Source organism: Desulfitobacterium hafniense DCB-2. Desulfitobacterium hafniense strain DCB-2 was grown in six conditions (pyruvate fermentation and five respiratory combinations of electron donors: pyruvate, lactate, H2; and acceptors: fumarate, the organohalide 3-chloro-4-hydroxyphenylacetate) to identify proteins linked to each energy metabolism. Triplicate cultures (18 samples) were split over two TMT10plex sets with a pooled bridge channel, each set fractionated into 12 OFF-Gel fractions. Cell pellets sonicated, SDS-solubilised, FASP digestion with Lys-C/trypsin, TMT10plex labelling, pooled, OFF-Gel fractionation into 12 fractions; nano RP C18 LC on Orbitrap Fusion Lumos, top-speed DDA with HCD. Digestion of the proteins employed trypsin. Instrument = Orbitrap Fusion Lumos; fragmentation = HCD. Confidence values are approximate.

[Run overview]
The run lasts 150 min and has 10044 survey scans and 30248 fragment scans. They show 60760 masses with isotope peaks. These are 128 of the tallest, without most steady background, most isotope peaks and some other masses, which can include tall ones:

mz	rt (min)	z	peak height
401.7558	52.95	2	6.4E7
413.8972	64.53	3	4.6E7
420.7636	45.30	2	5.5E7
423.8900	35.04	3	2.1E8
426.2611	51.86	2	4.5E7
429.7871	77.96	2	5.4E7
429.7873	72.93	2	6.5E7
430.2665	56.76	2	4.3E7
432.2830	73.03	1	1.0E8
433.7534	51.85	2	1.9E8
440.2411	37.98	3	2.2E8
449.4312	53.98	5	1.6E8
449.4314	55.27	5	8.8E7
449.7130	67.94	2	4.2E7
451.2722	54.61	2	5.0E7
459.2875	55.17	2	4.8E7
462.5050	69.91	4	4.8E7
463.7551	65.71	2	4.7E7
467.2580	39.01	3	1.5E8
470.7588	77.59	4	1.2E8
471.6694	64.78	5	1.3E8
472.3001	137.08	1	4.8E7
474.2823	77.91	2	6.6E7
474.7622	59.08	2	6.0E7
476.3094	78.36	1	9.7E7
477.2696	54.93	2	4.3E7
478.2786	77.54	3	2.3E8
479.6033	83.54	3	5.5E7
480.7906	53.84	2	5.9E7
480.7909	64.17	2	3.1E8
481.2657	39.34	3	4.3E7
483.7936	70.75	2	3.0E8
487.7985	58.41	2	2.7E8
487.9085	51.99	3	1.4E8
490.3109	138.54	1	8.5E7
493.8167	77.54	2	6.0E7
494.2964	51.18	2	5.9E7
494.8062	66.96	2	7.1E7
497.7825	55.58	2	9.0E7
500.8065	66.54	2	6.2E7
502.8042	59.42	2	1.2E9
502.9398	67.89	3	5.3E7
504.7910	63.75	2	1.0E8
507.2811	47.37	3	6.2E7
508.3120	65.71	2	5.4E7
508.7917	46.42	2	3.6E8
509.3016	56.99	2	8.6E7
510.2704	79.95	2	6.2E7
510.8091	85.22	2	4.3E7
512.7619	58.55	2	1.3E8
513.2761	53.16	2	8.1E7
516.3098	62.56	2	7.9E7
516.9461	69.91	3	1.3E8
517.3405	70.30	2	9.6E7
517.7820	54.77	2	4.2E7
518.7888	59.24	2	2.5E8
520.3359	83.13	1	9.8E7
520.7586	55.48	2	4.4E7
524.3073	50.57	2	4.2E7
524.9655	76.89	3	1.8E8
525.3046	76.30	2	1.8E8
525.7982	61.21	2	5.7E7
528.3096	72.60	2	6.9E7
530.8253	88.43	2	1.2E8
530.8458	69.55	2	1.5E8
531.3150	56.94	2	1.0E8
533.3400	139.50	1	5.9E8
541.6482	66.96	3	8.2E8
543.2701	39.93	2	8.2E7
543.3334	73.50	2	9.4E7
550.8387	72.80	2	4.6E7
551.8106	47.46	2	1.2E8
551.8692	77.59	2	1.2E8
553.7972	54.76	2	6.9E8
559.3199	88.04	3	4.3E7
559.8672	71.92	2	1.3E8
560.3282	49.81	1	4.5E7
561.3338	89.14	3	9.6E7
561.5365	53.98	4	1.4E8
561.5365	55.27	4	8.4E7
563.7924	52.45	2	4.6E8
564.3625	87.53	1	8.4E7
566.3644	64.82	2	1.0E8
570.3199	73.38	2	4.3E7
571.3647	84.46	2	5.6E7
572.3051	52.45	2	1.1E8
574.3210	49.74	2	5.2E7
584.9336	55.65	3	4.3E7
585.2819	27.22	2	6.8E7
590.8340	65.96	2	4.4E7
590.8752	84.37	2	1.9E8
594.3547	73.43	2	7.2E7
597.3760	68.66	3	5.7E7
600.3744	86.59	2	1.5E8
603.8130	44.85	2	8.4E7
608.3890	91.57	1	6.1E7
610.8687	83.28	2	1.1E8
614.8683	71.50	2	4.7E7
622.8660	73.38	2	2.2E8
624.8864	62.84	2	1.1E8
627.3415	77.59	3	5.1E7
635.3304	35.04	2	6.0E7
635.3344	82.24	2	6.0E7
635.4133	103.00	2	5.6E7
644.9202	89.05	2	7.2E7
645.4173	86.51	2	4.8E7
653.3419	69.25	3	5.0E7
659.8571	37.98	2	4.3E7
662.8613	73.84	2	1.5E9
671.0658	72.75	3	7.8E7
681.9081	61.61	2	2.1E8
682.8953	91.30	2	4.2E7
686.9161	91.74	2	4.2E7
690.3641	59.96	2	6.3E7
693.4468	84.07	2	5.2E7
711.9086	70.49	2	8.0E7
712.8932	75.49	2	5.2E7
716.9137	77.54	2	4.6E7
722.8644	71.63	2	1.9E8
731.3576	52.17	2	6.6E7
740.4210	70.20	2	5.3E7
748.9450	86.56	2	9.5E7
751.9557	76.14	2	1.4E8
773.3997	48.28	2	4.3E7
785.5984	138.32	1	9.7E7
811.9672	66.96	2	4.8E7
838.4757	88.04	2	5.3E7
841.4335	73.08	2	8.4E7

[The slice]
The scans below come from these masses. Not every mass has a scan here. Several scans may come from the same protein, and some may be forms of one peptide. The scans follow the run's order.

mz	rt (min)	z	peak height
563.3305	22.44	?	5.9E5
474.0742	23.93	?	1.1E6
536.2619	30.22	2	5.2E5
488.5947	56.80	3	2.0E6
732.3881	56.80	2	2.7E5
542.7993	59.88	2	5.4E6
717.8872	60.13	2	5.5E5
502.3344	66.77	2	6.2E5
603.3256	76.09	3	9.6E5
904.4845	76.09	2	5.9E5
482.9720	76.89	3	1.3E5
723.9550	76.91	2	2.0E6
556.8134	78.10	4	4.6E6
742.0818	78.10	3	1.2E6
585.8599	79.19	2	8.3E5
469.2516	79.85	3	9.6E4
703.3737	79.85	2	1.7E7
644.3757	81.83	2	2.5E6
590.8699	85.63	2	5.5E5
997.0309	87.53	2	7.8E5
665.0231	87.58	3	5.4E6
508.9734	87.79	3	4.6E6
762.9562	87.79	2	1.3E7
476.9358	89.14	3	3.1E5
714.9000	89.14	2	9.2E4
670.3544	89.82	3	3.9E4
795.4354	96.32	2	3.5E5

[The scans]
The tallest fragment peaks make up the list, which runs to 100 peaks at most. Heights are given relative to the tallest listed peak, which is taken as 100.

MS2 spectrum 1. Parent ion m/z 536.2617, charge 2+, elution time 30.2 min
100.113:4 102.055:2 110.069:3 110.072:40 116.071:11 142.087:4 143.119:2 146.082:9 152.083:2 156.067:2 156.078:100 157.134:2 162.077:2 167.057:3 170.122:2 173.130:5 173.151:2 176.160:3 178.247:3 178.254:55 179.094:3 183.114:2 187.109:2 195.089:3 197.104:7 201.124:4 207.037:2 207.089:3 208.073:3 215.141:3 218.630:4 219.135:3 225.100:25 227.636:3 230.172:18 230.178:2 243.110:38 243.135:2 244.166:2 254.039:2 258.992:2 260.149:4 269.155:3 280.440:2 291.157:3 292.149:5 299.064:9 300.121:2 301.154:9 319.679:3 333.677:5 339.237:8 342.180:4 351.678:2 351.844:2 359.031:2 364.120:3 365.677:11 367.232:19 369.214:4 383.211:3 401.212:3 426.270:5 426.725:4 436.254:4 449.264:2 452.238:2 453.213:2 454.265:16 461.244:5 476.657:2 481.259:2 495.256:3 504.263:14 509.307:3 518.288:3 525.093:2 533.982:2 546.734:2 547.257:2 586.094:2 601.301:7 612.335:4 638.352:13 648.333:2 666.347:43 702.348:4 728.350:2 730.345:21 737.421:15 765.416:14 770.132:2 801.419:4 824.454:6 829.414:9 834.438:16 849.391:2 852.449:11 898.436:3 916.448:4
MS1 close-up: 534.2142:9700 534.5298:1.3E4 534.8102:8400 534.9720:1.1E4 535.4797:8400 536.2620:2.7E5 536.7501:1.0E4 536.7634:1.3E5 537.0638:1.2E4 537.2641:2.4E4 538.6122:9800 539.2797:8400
Annotated peaks: [(102.055, "imm(E)"), (110.072, "imm(H)"), (156.078, "y1"), (187.109, "int. VS"), (225.100, "y2-H2O"), (230.172, "cleaved tag"), (243.110, "y2"), (339.237, "a1"), (342.180, "y3"), (364.120, "int. SM[Oxidation]E"), (365.677, "b4 2+"), (367.232, "b1"), (426.270, "a2"), (436.254, "b2-H2O"), (453.213, "y4-H2O"), (454.265, "b2"), (504.263, "prec-CH4SO 2+"), (601.301, "b3"), (666.347, "b4-CH4SO"), (702.348, "a4"), (730.345, "b4"), (765.416, "b5-CH4SO"), (801.419, "a5"), (829.414, "b5"), (852.449, "b6-CH4SO"), (898.436, "b6-H2O"), (916.448, "b6")]
Peptide: [TMT6plex]-HSM[Oxidation]EVSH
Estimated confidence: very high

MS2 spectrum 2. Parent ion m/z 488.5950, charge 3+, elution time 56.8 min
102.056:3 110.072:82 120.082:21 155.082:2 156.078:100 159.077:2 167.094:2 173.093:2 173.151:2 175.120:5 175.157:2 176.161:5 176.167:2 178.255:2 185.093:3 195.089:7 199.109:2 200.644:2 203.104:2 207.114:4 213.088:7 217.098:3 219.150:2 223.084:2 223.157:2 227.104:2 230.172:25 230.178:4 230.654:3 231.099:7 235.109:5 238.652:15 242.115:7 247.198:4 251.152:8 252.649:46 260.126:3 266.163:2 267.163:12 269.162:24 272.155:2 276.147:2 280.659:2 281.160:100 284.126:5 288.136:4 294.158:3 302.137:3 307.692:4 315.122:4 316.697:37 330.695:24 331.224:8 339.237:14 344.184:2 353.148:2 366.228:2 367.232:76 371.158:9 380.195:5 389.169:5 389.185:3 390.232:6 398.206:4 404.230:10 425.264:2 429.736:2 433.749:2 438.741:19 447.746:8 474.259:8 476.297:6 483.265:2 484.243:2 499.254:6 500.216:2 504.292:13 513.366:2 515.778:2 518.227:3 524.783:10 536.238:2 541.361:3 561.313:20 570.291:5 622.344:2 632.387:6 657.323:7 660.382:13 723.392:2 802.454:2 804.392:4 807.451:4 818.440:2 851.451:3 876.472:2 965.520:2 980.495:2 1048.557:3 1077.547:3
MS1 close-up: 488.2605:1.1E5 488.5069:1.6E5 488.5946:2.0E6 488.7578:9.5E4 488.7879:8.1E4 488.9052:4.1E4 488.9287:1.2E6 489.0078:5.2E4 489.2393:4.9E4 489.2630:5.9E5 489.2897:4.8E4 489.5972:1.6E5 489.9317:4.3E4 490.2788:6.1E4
Annotated peaks: [(102.056, "imm(E)"), (110.072, "imm(H)"), (120.082, "imm(F)"), (155.082, "int. AT-H2O"), (156.078, "y1"), (159.077, "int. SA"), (167.094, "int. HG-CO"), (173.093, "int. AT"), (195.089, "int. HG"), (203.104, "int. TE-CO"), (207.114, "int. FS-CO"), (213.088, "int. TE-H2O"), (217.098, "int. FS-H2O"), (230.172, "cleaved tag"), (231.099, "int. TE"), (235.109, "int. FS"), (242.115, "int. SAT-H2O"), (251.152, "y2-H2O"), (252.649, "b2 2+"), (260.126, "int. SAT"), (269.162, "y2"), (272.155, "b3-H2O 2+"), (281.160, "b3 2+"), (284.126, "int. ATE-H2O"), (294.158, "int. HGV"), (302.137, "int. ATE"), (330.695, "b4 2+"), (339.237, "a1"), (344.184, "int. TEL"), (367.232, "b1"), (380.195, "y3-H2O"), (389.169, "int. SATE"), (398.206, "y3"), (404.230, "b5 2+"), (438.741, "b6-H2O 2+"), (447.746, "b6 2+"), (474.259, "b7-H2O 2+"), (476.297, "a2"), (483.265, "b7 2+"), (499.254, "y4"), (504.292, "b2"), (524.783, "b8-H2O 2+"), (561.313, "b3"), (570.291, "y5"), (632.387, "a4"), (657.323, "y6"), (660.382, "b4"), (804.392, "y7"), (807.451, "b5"), (876.472, "b6-H2O"), (965.520, "b7"), (1048.557, "b8-H2O")]
Peptide: [TMT6plex]-HHGVFSATELH
Estimated confidence: very high

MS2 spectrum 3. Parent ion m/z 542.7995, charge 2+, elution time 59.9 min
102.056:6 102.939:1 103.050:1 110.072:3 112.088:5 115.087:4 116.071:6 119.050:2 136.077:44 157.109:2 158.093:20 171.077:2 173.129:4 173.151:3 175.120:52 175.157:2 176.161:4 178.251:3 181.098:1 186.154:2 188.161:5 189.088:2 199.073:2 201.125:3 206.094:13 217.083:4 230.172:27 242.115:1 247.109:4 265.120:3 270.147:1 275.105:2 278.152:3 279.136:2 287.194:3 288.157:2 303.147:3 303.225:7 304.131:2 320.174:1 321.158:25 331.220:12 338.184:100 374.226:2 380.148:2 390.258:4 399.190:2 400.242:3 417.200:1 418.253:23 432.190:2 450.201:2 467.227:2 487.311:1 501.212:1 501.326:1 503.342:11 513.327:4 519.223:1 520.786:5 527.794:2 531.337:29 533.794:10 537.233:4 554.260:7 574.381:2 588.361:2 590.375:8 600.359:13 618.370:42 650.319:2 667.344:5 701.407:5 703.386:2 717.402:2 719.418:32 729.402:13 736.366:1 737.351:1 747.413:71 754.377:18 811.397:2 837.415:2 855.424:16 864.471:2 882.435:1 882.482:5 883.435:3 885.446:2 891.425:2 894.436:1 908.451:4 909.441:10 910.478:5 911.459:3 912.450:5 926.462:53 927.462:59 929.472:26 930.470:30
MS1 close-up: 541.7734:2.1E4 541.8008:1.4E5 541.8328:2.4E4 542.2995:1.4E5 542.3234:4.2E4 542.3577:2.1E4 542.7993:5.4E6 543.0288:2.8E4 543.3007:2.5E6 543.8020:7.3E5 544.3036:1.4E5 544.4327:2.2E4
Annotated peaks: [(102.056, "imm(E)"), (112.088, "imm(R-NH3)"), (136.077, "imm(Y)"), (157.109, "y1-H2O"), (158.093, "y1-NH3"), (173.129, "int. SL-CO"), (175.120, "y1"), (189.088, "int. SE-CO"), (199.073, "int. SE-H2O"), (201.125, "int. SL"), (217.083, "int. SE"), (230.172, "cleaved tag"), (270.147, "int. SLS-H2O"), (288.157, "int. SLS"), (303.225, "a1"), (320.174, "y2-H2O"), (321.158, "y2-NH3"), (331.220, "b1"), (338.184, "y2"), (380.148, "int. SEY"), (390.258, "a2"), (400.242, "b2-H2O"), (417.200, "int. SLSE"), (418.253, "b2"), (450.201, "y3-NH3"), (467.227, "y3"), (503.342, "a3"), (513.327, "b3-H2O"), (531.337, "b3"), (533.794, "prec-H2O 2+"), (537.233, "y4-NH3"), (554.260, "y4"), (590.375, "a4"), (600.359, "b4-H2O"), (618.370, "b4"), (650.319, "y5-NH3"), (667.344, "y5"), (719.418, "a5"), (729.402, "b5-H2O"), (736.366, "y6-H2O"), (737.351, "y6-NH3"), (747.413, "b5"), (754.377, "y6"), (882.482, "a6"), (910.478, "b6")]
Peptide: [TMT6plex]-TSLSEYR
Estimated confidence: very high

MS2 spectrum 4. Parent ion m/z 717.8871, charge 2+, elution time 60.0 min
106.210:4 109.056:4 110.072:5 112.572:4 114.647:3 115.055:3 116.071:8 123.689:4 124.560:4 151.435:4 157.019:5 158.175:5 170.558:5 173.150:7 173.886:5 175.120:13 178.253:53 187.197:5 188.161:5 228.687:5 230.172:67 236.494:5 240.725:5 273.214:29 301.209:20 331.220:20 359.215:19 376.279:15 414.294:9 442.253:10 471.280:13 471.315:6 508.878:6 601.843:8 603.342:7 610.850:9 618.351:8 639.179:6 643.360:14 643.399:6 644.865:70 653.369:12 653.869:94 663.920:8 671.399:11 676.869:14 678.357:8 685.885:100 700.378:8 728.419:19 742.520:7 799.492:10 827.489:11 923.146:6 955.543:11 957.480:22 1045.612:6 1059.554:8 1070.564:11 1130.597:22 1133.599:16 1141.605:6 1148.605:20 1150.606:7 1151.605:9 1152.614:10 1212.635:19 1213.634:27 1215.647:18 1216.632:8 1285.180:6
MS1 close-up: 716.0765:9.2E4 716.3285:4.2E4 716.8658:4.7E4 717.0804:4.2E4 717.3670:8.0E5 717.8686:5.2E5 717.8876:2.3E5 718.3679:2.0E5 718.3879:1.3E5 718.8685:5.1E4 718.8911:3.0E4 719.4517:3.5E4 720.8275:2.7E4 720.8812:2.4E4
Annotated peaks: [(175.120, "y1"), (230.172, "cleaved tag"), (273.214, "a1"), (301.209, "b1"), (414.294, "b2"), (471.315, "b3"), (643.360, "y6-CH4SO"), (643.399, "a5"), (671.399, "b5"), (685.885, "prec-CH4SO 2+"), (700.378, "y7-CH4SO"), (728.419, "b6"), (799.492, "a7"), (827.489, "b7"), (955.543, "b8"), (957.480, "y10-CH4SO"), (1070.564, "y11-CH4SO"), (1141.605, "b10-H2O")]
Peptide: [TMT6plex]-ALGAEGVQM[Oxidation]GTR
Estimated confidence: high

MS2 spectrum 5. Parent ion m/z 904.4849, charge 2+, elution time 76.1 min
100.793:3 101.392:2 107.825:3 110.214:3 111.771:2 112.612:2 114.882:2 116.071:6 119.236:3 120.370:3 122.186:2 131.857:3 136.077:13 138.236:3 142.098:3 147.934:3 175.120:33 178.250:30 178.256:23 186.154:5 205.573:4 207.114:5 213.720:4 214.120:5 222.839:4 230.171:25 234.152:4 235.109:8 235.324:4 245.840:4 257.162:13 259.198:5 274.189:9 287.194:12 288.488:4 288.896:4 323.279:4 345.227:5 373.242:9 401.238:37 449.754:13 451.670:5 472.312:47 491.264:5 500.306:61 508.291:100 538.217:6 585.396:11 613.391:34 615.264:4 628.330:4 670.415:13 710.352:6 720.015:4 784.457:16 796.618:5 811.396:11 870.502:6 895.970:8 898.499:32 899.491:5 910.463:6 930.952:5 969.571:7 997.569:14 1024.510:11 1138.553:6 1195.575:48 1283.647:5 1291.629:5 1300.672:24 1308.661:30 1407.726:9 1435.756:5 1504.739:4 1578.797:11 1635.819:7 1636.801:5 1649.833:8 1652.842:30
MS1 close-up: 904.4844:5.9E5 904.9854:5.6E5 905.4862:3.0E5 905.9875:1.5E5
Annotated peaks: [(136.077, "imm(Y)"), (175.120, "y1"), (207.114, "int. YA-CO"), (214.120, "int. NV"), (230.171, "cleaved tag"), (235.109, "int. YA"), (257.162, "y2-NH3"), (259.198, "a1"), (274.189, "y2"), (287.194, "b1"), (345.227, "y3"), (373.242, "a2"), (401.238, "b2"), (472.312, "a3"), (491.264, "y4-NH3"), (500.306, "b3"), (508.291, "y4"), (585.396, "a4"), (613.391, "b4"), (670.415, "b5"), (710.352, "y6"), (784.457, "b6"), (811.396, "y7"), (870.502, "a7"), (895.970, "prec-NH3 2+"), (898.499, "b7"), (910.463, "y8"), (969.571, "a8"), (997.569, "b8"), (1024.510, "y9"), (1138.553, "y10"), (1195.575, "y11"), (1283.647, "b11-NH3"), (1291.629, "y12-NH3"), (1300.672, "b11"), (1308.661, "y12"), (1407.726, "y13"), (1504.739, "y14-NH3")]
Peptide: [TMT6plex]-GNVIGNNVTSDYAVR
Estimated confidence: very high

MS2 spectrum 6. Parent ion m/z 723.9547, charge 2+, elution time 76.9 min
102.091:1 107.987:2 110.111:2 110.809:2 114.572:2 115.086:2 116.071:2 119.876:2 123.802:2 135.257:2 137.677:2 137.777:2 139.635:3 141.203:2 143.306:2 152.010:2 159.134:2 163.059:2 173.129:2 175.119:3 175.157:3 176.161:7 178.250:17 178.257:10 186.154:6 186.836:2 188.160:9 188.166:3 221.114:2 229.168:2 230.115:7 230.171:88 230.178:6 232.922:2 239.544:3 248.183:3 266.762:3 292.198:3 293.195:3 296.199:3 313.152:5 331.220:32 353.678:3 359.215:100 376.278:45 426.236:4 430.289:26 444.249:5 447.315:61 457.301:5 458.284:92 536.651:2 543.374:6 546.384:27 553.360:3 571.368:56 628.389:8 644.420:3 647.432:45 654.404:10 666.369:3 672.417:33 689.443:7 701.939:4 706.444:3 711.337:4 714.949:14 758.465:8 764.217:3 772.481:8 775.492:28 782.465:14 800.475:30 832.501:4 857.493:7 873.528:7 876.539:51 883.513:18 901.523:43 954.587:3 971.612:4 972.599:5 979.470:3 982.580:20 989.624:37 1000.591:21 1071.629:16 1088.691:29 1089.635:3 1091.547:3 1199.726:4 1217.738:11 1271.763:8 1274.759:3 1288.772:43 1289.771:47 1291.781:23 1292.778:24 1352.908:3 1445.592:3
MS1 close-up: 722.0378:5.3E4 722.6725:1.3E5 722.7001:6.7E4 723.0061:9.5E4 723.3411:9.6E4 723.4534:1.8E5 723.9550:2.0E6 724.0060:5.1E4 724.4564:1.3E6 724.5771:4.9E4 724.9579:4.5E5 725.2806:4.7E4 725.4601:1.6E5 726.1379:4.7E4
Annotated peaks: [(230.115, "int. TQ"), (230.171, "cleaved tag"), (331.220, "a1"), (359.215, "b1"), (376.278, "y1"), (430.289, "a2"), (444.249, "int. LTQT"), (447.315, "y2"), (458.284, "b2"), (543.374, "a3"), (546.384, "y3"), (553.360, "b3-H2O"), (571.368, "b3"), (644.420, "a4"), (647.432, "y4"), (654.404, "b4-H2O"), (672.417, "b4"), (714.949, "prec-H2O 2+"), (758.465, "y5-NH3"), (772.481, "a5"), (775.492, "y5"), (782.465, "b5-H2O"), (800.475, "b5"), (873.528, "a6"), (876.539, "y6"), (883.513, "b6-H2O"), (901.523, "b6"), (971.612, "y7-H2O"), (972.599, "y7-NH3"), (982.580, "b7-H2O"), (989.624, "y7"), (1000.591, "b7"), (1071.629, "b8"), (1088.691, "y8")]
Peptide: [TMT6plex]-EVLTQTVAK[TMT6plex]
Estimated confidence: very high

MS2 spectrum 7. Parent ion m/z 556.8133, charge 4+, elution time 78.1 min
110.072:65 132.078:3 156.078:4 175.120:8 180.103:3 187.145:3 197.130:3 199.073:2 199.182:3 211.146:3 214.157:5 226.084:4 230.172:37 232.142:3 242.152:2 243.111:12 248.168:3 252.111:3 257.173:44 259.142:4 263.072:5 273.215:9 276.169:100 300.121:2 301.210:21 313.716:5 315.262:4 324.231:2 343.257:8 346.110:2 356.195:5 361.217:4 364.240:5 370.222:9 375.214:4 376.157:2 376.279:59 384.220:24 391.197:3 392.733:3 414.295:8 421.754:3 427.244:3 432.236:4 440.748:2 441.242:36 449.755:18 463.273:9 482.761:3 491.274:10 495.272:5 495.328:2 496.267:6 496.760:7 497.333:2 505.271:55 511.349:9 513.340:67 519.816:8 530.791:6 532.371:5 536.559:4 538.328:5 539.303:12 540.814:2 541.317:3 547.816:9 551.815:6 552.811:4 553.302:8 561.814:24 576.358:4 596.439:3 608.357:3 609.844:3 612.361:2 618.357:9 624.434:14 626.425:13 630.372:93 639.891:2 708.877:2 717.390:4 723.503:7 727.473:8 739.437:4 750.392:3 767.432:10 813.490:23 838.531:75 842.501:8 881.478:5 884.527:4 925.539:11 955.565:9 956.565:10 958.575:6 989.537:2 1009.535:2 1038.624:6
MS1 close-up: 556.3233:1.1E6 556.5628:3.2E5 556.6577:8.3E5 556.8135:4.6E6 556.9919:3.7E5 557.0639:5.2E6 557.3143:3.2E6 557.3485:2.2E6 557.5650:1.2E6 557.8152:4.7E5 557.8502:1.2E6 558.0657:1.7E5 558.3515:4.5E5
Annotated peaks: [(110.072, "imm(H)"), (214.157, "int. QI-CO"), (230.172, "cleaved tag"), (242.152, "int. QI"), (243.111, "int. NQ"), (252.111, "int. HN"), (257.173, "y2 2+"), (263.072, "int. M[Oxidation]D"), (313.716, "y3 2+"), (315.262, "a1"), (343.257, "b1"), (356.195, "int. NQI"), (364.240, "y4 2+"), (375.214, "b5-H2O 2+"), (376.157, "int. IM[Oxidation]D"), (376.279, "y1"), (384.220, "b5 2+"), (414.295, "b2"), (421.754, "y5 2+"), (432.236, "b6-H2O 2+"), (441.242, "b6 2+"), (463.273, "y6-CH4SO 2+"), (495.272, "y6 2+"), (495.328, "y2-H2O"), (496.267, "b7-H2O 2+"), (496.760, "b7-NH3 2+"), (497.333, "b3-H2O"), (505.271, "b7 2+"), (513.340, "y2"), (519.816, "y7-CH4SO 2+"), (540.814, "prec-CH4SO 4+"), (551.815, "y7 2+"), (552.811, "b8-H2O 2+"), (553.302, "b8-NH3 2+"), (561.814, "b8 2+"), (576.358, "y8-CH4SO 2+"), (608.357, "y8 2+"), (609.844, "b9-NH3 2+"), (612.361, "b4-H2O"), (618.357, "b9 2+"), (626.425, "y3"), (630.372, "b4"), (727.473, "y4"), (739.437, "a5"), (767.432, "b5"), (842.501, "y5"), (881.478, "b6"), (925.539, "y6-CH4SO"), (989.537, "y6"), (1009.535, "b7"), (1038.624, "y7-CH4SO")]
Peptide: [TMT6plex]-IATDHNQIIM[Oxidation]DTLHK[TMT6plex]
Estimated confidence: very high

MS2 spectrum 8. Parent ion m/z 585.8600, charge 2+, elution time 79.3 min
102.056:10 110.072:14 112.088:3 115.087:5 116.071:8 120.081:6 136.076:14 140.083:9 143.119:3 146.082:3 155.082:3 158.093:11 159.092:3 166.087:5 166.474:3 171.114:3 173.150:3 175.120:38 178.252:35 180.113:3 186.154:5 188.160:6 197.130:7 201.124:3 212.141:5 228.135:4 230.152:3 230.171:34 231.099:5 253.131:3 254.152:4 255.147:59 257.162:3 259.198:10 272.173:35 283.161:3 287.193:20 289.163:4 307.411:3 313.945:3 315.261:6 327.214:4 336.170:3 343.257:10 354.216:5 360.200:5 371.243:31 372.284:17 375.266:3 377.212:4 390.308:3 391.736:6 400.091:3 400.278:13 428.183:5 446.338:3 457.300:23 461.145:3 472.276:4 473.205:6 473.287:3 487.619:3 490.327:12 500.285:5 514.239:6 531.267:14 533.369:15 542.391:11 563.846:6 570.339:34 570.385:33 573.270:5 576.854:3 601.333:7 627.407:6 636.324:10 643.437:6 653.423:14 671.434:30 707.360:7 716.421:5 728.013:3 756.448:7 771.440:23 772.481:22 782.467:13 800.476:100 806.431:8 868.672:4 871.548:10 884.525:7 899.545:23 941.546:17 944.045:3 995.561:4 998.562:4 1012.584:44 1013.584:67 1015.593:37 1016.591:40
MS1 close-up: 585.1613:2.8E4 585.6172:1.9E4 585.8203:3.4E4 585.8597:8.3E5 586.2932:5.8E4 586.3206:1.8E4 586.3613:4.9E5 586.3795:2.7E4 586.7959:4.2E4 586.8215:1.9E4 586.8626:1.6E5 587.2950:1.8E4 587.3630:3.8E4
Annotated peaks: [(102.056, "imm(E)"), (112.088, "imm(R-NH3)"), (143.119, "int. IG-CO"), (158.093, "y1-NH3"), (171.114, "int. IG"), (175.120, "y1"), (197.130, "int. VP"), (230.171, "cleaved tag"), (231.099, "int. TE"), (255.147, "y2-NH3"), (259.198, "a1"), (272.173, "y2"), (287.193, "b1"), (354.216, "y3-NH3"), (371.243, "y3"), (372.284, "a2"), (400.278, "b2"), (457.300, "b3"), (500.285, "y4"), (542.391, "a4"), (570.385, "b4"), (576.854, "prec-H2O 2+"), (601.333, "y5"), (643.437, "a5"), (653.423, "b5-H2O"), (671.434, "b5"), (771.440, "y7"), (772.481, "a6"), (782.467, "b6-H2O"), (800.476, "b6"), (871.548, "a7"), (884.525, "y8"), (899.545, "b7")]
Peptide: [TMT6plex]-GIGLTEVPR
Estimated confidence: very high

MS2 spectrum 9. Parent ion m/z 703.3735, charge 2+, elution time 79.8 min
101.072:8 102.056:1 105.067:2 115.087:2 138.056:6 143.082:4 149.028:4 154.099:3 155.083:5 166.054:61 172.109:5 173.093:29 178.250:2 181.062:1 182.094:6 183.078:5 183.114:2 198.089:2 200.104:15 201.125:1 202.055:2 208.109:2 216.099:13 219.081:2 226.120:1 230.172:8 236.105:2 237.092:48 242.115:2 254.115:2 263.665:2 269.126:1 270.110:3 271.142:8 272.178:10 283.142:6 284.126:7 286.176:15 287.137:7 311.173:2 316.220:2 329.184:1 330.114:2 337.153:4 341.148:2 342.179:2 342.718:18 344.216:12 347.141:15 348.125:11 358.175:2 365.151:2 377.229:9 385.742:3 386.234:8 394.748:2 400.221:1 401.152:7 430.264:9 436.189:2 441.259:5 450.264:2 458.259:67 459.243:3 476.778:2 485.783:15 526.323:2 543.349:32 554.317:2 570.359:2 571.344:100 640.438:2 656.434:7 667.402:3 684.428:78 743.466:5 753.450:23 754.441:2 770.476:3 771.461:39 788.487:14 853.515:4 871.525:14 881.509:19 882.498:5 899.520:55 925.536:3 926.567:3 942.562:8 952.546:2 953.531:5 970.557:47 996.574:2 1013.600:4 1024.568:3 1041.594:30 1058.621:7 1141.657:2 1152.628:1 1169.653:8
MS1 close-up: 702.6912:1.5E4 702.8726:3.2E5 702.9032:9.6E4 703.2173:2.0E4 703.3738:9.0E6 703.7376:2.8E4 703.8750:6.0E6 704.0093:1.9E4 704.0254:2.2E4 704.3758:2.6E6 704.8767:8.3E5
Annotated peaks: [(101.072, "imm(Q)"), (102.056, "y1-CH4SO"), (115.087, "int. AA-CO"), (143.082, "int. AA"), (166.054, "y1"), (172.109, "int. QA-CO"), (173.093, "y2-CH4SO"), (183.114, "int. LS-H2O"), (198.089, "int. SQ-H2O"), (200.104, "int. QA"), (201.125, "int. LS"), (216.099, "int. SQ"), (219.081, "y2-H2O"), (230.172, "cleaved tag"), (237.092, "y2"), (269.126, "int. SQA-H2O"), (271.142, "int. QAA"), (287.137, "int. SQA"), (311.173, "int. LSQ-H2O"), (316.220, "a1"), (329.184, "int. LSQ"), (342.179, "int. AAQA"), (344.216, "b1"), (347.141, "y3-H2O"), (348.125, "y3-NH3"), (358.175, "int. SQAA"), (365.151, "y3"), (400.221, "int. LSQA"), (430.264, "a2"), (436.189, "y4"), (458.259, "b2"), (543.349, "a3"), (554.317, "b3-NH3"), (571.344, "b3"), (656.434, "a4"), (667.402, "b4-NH3"), (684.428, "b4"), (743.466, "a5"), (753.450, "b5-H2O"), (754.441, "b5-NH3"), (771.461, "b5"), (871.525, "a6"), (881.509, "b6-H2O"), (882.498, "b6-NH3"), (899.520, "b6"), (942.562, "a7"), (952.546, "b7-H2O"), (953.531, "b7-NH3"), (970.557, "b7"), (1013.600, "a8"), (1024.568, "b8-NH3"), (1041.594, "b8"), (1141.657, "a9"), (1152.628, "b9-NH3"), (1169.653, "b9")]
Peptide: [TMT6plex]-NNILSQAAQAM[Oxidation]
Estimated confidence: very high

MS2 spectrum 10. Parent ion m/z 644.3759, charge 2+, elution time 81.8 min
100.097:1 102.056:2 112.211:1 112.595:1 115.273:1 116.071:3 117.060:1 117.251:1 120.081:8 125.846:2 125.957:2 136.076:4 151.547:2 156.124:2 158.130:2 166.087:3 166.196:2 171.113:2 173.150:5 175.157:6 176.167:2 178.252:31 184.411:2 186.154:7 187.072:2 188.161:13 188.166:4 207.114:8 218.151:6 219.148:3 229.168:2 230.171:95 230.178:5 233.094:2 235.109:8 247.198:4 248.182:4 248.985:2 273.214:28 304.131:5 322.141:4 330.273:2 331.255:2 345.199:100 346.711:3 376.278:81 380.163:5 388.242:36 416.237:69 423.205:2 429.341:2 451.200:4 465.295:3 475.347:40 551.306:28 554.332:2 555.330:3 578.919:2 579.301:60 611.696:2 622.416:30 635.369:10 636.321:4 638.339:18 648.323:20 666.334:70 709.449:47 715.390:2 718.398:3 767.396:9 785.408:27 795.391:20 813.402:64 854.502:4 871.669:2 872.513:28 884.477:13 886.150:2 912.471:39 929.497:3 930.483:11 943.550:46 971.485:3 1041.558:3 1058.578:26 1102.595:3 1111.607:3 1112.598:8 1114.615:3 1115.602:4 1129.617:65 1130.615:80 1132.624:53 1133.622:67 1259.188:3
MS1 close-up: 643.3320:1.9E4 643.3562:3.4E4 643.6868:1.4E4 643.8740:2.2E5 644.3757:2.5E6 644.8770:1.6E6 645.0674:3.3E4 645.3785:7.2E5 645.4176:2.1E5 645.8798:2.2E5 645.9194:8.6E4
Annotated peaks: [(120.081, "imm(F)"), (136.076, "imm(Y)"), (207.114, "int. AY-CO"), (230.171, "cleaved tag"), (235.109, "int. AY"), (304.131, "int. AYS-H2O"), (322.141, "int. AYS"), (345.199, "b1"), (346.711, "y4-NH3 2+"), (376.278, "y1"), (388.242, "a2"), (416.237, "b2"), (475.347, "y2"), (551.306, "a3"), (579.301, "b3"), (622.416, "y3"), (635.369, "prec-H2O 2+"), (638.339, "a4"), (648.323, "b4-H2O"), (666.334, "b4"), (709.449, "y4"), (785.408, "a5"), (795.391, "b5-H2O"), (813.402, "b5"), (854.502, "y5-H2O"), (872.513, "y5"), (884.477, "a6"), (912.471, "b6"), (943.550, "y6")]
Peptide: [TMT6plex]-DAYSFVK[TMT6plex]
Estimated confidence: very high

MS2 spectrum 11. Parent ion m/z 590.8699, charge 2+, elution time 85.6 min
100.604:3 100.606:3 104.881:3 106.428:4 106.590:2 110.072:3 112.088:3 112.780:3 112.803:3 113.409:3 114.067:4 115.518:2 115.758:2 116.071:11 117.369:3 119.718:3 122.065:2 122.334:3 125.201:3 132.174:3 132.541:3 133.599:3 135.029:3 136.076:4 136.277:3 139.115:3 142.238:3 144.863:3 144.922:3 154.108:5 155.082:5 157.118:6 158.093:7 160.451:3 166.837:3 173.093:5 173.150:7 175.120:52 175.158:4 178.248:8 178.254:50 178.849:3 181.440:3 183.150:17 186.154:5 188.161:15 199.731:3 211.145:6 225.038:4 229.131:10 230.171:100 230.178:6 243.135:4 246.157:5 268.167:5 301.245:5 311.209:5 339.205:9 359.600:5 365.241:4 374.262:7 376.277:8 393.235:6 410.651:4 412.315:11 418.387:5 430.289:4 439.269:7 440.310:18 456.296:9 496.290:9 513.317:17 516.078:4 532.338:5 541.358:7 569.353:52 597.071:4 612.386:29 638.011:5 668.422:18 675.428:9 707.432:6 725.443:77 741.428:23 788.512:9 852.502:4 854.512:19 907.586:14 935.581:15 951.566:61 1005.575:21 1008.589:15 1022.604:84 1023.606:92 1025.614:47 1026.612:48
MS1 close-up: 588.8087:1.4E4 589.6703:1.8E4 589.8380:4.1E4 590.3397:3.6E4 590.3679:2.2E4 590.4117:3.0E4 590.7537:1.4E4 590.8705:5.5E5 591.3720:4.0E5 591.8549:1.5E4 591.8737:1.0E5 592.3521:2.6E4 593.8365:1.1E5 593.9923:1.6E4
Annotated peaks: [(112.088, "imm(R-NH3)"), (158.093, "y1-NH3"), (175.120, "y1"), (229.131, "y2-NH3"), (230.171, "cleaved tag"), (246.157, "y2"), (268.167, "int. GPL"), (339.205, "int. GPLA"), (412.315, "a2"), (439.269, "y4-NH3"), (440.310, "b2"), (456.296, "y4"), (496.290, "y5-NH3"), (513.317, "y5"), (541.358, "a3"), (569.353, "b3"), (612.386, "y6"), (668.422, "b4"), (707.432, "b5-H2O"), (725.443, "b5"), (741.428, "y7"), (854.512, "y8"), (907.586, "a7"), (935.581, "b7")]
Peptide: [TMT6plex]-PIEVGPLAR
Estimated confidence: very high

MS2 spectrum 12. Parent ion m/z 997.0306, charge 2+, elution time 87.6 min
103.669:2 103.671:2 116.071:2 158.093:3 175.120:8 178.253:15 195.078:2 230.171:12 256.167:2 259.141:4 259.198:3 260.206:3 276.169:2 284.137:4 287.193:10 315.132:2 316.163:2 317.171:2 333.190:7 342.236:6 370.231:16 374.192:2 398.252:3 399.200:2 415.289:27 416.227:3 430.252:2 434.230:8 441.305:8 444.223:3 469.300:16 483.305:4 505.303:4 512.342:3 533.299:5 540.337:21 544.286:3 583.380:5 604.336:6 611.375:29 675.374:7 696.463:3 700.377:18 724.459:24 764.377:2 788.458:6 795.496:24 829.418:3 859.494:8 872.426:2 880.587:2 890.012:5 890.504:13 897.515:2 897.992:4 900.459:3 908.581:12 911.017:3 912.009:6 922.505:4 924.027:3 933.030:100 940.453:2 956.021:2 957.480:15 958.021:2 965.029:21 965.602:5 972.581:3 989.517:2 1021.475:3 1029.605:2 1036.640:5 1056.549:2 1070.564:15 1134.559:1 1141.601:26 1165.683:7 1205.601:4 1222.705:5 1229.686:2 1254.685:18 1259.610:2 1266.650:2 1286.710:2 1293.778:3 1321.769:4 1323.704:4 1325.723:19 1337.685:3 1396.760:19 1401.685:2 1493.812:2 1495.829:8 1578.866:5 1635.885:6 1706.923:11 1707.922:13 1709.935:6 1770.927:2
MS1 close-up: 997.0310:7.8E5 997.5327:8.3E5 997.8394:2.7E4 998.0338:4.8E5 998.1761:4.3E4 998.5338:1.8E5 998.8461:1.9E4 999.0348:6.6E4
Against scan 4, the neutral mass is about 558.29 Da heavier. Shared peaks include scan 4's y1. Moved by the same mass: scan 4's b1 to 859.494 (b7 here), b2 to 972.581 (b8 here), b3 to 1029.605 (b9 here), b5 to 1229.686 (b11 here), b6 to 1286.710 (b12 here).
Annotated peaks: [(158.093, "y1-NH3"), (175.120, "y1"), (230.171, "cleaved tag"), (259.141, "y2-NH3"), (259.198, "a1"), (276.169, "y2"), (287.193, "b1"), (316.163, "y3-NH3"), (333.190, "y3"), (370.231, "b2-CH4SO"), (416.227, "y4-CH4SO"), (434.230, "b2"), (469.300, "b3-CH4SO"), (505.303, "a3"), (533.299, "b3"), (540.337, "b4-CH4SO"), (544.286, "y5-CH4SO"), (604.336, "b4"), (611.375, "b5-CH4SO"), (675.374, "b5"), (700.377, "y7-CH4SO"), (724.459, "b6-CH4SO"), (764.377, "y7"), (788.458, "b6"), (795.496, "b7-CH4SO"), (829.418, "y8-CH4SO"), (859.494, "b7"), (900.459, "y9-CH4SO"), (908.581, "b8-CH4SO"), (957.480, "y10-CH4SO"), (965.029, "prec-CH4SO 2+"), (965.602, "b9-CH4SO"), (972.581, "b8"), (1021.475, "y10"), (1029.605, "b9"), (1036.640, "b10-CH4SO"), (1070.564, "y11-CH4SO"), (1134.559, "y11"), (1141.601, "y12-CH4SO"), (1165.683, "b11-CH4SO"), (1205.601, "y12"), (1222.705, "b12-CH4SO"), (1229.686, "b11"), (1254.685, "y13-CH4SO"), (1286.710, "b12"), (1321.769, "b13-CH4SO"), (1325.723, "y14-CH4SO"), (1396.760, "y15-CH4SO"), (1495.829, "b14-H2O")]
Peptide: [TMT6plex]-GM[Oxidation]VAALALGAEGVQM[Oxidation]GTR
Estimated confidence: high

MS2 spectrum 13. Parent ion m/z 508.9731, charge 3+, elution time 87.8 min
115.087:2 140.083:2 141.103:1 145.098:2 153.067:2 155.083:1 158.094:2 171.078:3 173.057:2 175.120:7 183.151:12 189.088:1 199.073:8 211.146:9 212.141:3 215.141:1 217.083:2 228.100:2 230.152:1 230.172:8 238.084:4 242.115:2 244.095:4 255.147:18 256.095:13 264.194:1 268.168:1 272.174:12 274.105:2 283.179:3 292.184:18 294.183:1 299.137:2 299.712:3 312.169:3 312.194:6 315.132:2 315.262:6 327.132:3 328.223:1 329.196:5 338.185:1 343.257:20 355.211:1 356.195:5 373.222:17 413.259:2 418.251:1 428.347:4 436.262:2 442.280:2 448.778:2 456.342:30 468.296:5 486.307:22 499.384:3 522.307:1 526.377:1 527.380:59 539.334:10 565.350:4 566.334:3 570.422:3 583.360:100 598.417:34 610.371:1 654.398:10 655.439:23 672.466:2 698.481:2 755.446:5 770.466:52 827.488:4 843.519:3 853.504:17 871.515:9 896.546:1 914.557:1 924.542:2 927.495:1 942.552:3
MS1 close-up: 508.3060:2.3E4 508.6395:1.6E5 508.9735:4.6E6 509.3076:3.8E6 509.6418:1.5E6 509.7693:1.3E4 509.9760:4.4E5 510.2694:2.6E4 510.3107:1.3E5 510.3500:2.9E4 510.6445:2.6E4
Annotated peaks: [(158.094, "y1-NH3"), (173.057, "int. GD"), (175.120, "y1"), (183.151, "int. PL-CO"), (189.088, "int. DT-CO"), (199.073, "int. DT-H2O"), (211.146, "int. PL"), (215.141, "int. LT"), (217.083, "int. DT"), (230.172, "cleaved tag"), (244.095, "int. AGD"), (255.147, "y2-NH3"), (256.095, "int. GDT-H2O"), (272.174, "y2"), (274.105, "int. GDT"), (283.179, "y5-H2O 2+"), (292.184, "y5 2+"), (294.183, "int. PLT-H2O"), (312.194, "int. PLT"), (315.132, "int. AAGD"), (315.262, "a1"), (343.257, "b1"), (355.211, "y3-H2O"), (356.195, "y3-NH3"), (373.222, "y3"), (428.347, "a2"), (456.342, "b2"), (468.296, "y4-H2O"), (486.307, "y4"), (499.384, "a3"), (527.380, "b3"), (565.350, "y5-H2O"), (566.334, "y5-NH3"), (570.422, "a4"), (583.360, "y5"), (598.417, "b4"), (654.398, "y6"), (655.439, "b5"), (755.446, "y7"), (770.466, "b6"), (843.519, "a7"), (853.504, "b7-H2O"), (871.515, "b7"), (914.557, "a8"), (924.542, "b8-H2O"), (927.495, "y9"), (942.552, "b8")]
Peptide: [TMT6plex]-LIAAGDTAPLTPR
Estimated confidence: very high

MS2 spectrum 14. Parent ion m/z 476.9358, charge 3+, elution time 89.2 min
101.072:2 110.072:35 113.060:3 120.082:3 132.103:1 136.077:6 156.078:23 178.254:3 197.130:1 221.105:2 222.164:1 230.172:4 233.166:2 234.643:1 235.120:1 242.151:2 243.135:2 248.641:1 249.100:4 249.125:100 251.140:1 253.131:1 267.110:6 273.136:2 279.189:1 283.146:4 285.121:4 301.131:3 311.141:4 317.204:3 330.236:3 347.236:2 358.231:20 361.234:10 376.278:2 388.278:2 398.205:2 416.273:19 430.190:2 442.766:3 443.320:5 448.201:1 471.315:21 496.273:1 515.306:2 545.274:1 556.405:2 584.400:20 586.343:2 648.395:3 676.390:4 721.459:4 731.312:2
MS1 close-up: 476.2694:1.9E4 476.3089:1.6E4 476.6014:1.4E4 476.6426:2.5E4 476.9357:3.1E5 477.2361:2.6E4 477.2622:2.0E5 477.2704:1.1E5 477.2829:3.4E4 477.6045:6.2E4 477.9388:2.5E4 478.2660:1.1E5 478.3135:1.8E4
Annotated peaks: [(101.072, "imm(Q)"), (110.072, "imm(H)"), (120.082, "imm(F)"), (136.077, "imm(Y)"), (156.078, "y1"), (230.172, "cleaved tag"), (243.135, "int. IE"), (267.110, "y2-H2O"), (273.136, "int. HY-CO"), (283.146, "int. YF-CO"), (285.121, "y2"), (301.131, "int. HY"), (311.141, "int. YF"), (330.236, "a1"), (358.231, "b1"), (361.234, "b4 2+"), (398.205, "y3"), (442.766, "b5 2+"), (443.320, "a2"), (448.201, "int. HYF"), (471.315, "b2"), (545.274, "y4"), (556.405, "a3"), (584.400, "b3"), (721.459, "b4")]
Peptide: [TMT6plex]-QIIHYFIEH
Estimated confidence: very high

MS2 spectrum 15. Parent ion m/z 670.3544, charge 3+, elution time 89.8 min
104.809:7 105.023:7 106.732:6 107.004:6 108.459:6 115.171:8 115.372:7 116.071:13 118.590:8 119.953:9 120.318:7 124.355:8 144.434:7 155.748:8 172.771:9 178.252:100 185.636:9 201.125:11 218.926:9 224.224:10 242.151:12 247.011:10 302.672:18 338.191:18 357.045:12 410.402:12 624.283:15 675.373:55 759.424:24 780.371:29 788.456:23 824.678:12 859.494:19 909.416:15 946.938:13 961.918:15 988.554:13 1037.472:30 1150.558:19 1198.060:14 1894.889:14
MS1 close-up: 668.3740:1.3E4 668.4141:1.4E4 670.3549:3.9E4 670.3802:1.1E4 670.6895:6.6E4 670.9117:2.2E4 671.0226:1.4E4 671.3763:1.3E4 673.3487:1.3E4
Annotated peaks: [(242.151, "int. VAA"), (624.283, "y5"), (675.373, "b5"), (780.371, "y7"), (788.456, "b6"), (859.494, "b7"), (909.416, "y8"), (1037.472, "y10"), (1150.558, "y11")]
Peptide: [TMT6plex]-GM[Oxidation]VAALALGAEGVQM[Dioxidation]GTR
Estimated confidence: very low

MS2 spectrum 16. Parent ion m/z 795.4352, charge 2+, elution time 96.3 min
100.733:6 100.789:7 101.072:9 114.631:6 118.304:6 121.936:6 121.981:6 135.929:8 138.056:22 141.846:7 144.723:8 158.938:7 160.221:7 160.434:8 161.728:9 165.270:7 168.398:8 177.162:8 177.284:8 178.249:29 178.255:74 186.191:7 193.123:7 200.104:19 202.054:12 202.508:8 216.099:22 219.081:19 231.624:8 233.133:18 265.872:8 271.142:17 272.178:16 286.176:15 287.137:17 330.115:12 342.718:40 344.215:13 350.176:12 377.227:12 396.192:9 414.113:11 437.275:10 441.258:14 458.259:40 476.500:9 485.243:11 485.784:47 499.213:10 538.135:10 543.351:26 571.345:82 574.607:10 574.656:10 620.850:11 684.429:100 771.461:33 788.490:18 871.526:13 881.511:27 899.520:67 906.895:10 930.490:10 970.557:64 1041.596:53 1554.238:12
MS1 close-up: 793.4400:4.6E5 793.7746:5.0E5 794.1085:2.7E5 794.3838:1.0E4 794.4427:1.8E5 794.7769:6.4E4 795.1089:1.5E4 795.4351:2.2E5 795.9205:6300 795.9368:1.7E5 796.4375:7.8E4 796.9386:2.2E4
Against scan 9, this peptide measures about 184.12 Da heavier. Recurring here: scan 9's b1, b2, b3, b4, b5, b6, b7 and b8. Moved by the same mass: that scan's y1 to 350.176 (y3 here).
Annotated peaks: [(101.072, "imm(Q)"), (200.104, "int. QA"), (216.099, "int. SQ"), (219.081, "int. AM[Oxidation]"), (271.142, "int. QAA"), (286.176, "y3-CH4SO"), (287.137, "int. SQA"), (344.215, "b1"), (350.176, "y3"), (458.259, "b2"), (543.351, "a3"), (571.345, "b3"), (684.429, "b4"), (771.461, "b5"), (871.526, "a6"), (881.511, "b6-H2O"), (899.520, "b6"), (970.557, "b7"), (1041.596, "b8")]
Peptide: [TMT6plex]-NNILSQAAQAM[Oxidation]LA
Estimated confidence: very high

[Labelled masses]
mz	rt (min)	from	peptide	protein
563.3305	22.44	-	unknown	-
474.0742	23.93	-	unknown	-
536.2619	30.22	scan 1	[TMT6plex]-HSM[Oxidation]EVSH	rny
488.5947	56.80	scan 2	[TMT6plex]-HHGVFSATELH	Glutamine synthetase catalytic region (B8G265)
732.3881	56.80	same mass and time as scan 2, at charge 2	[TMT6plex]-HHGVFSATELH	Glutamine synthetase catalytic region (B8G265)
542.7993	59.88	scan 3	[TMT6plex]-TSLSEYR	gyrA
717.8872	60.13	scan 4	[TMT6plex]-ALGAEGVQM[Oxidation]GTR	Probable nitronate monooxygenase (B8FRS5)
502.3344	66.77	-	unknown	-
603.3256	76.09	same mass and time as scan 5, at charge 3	[TMT6plex]-GNVIGNNVTSDYAVR	Extracellular solute-binding protein family 5 (B8G1B3)
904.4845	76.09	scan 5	[TMT6plex]-GNVIGNNVTSDYAVR	Extracellular solute-binding protein family 5 (B8G1B3)
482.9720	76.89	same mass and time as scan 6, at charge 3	[TMT6plex]-EVLTQTVAK[TMT6plex]	rny
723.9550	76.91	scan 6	[TMT6plex]-EVLTQTVAK[TMT6plex]	rny
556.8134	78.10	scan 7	[TMT6plex]-IATDHNQIIM[Oxidation]DTLHK[TMT6plex]	Glutamine synthetase catalytic region (B8G265)
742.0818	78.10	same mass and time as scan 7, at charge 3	[TMT6plex]-IATDHNQIIM[Oxidation]DTLHK[TMT6plex]	Glutamine synthetase catalytic region (B8G265)
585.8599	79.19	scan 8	[TMT6plex]-GIGLTEVPR	Hydrogen:quinone oxidoreductase (B8FWF6)
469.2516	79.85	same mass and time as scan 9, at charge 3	[TMT6plex]-NNILSQAAQAM[Oxidation]	Flagellin (B8FTV4)
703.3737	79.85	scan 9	[TMT6plex]-NNILSQAAQAM[Oxidation]	Flagellin (B8FTV4)
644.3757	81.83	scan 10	[TMT6plex]-DAYSFVK[TMT6plex]	Hydrogen:quinone oxidoreductase (B8FWF6)
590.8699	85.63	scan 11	[TMT6plex]-PIEVGPLAR	Hydrogen:quinone oxidoreductase (B8FWF6)
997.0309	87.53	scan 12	[TMT6plex]-GM[Oxidation]VAALALGAEGVQM[Oxidation]GTR	Probable nitronate monooxygenase (B8FRS5)
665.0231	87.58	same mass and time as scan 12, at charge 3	[TMT6plex]-GM[Oxidation]VAALALGAEGVQM[Oxidation]GTR	Probable nitronate monooxygenase (B8FRS5)
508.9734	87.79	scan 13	[TMT6plex]-LIAAGDTAPLTPR	Hydrogen:quinone oxidoreductase (B8FWF6)
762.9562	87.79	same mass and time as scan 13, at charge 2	[TMT6plex]-LIAAGDTAPLTPR	Hydrogen:quinone oxidoreductase (B8FWF6)
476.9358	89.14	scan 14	[TMT6plex]-QIIHYFIEH	gyrA
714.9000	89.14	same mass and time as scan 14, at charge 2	[TMT6plex]-QIIHYFIEH	gyrA
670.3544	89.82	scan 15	[TMT6plex]-GM[Oxidation]VAALALGAEGVQM[Dioxidation]GTR (only a guess)	Probable nitronate monooxygenase (B8FRS5), if the peptide is right
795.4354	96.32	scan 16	[TMT6plex]-NNILSQAAQAM[Oxidation]LA	Flagellin (B8FTV4)

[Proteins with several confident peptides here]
- Scans 1 and 6: 2 peptides of Ribonuclease Y (rny, Q24W62). These scans cover residues 135-143 and 343-349 of its 524 residues.
- Scans 2 and 7: 2 peptides of Glutamine synthetase catalytic region (Dhaf_1327, B8G265). These scans cover residues 281-295 and 547-557 of its 697 residues.
- Scans 3 and 14: 2 peptides of DNA gyrase subunit A (gyrA, B8FXX1). These scans cover residues 351-359 and 726-732 of its 828 residues.
- Scans 4 and 12: 2 peptides of Probable nitronate monooxygenase (Dhaf_3819, B8FRS5). These scans cover residues 177-194 of its 315 residues. Scan 15 may belong here too.
- Scans 8, 10, 11 and 13: 4 peptides of Hydrogen:quinone oxidoreductase (Dhaf_2742, B8FWF6). These scans cover residues 141-153, 329-335, 343-351 and 422-430 of its 518 residues.
- Scans 9 and 16: 2 peptides of Flagellin (Dhaf_4189, B8FTV4). These scans cover residues 359-371 of its 385 residues.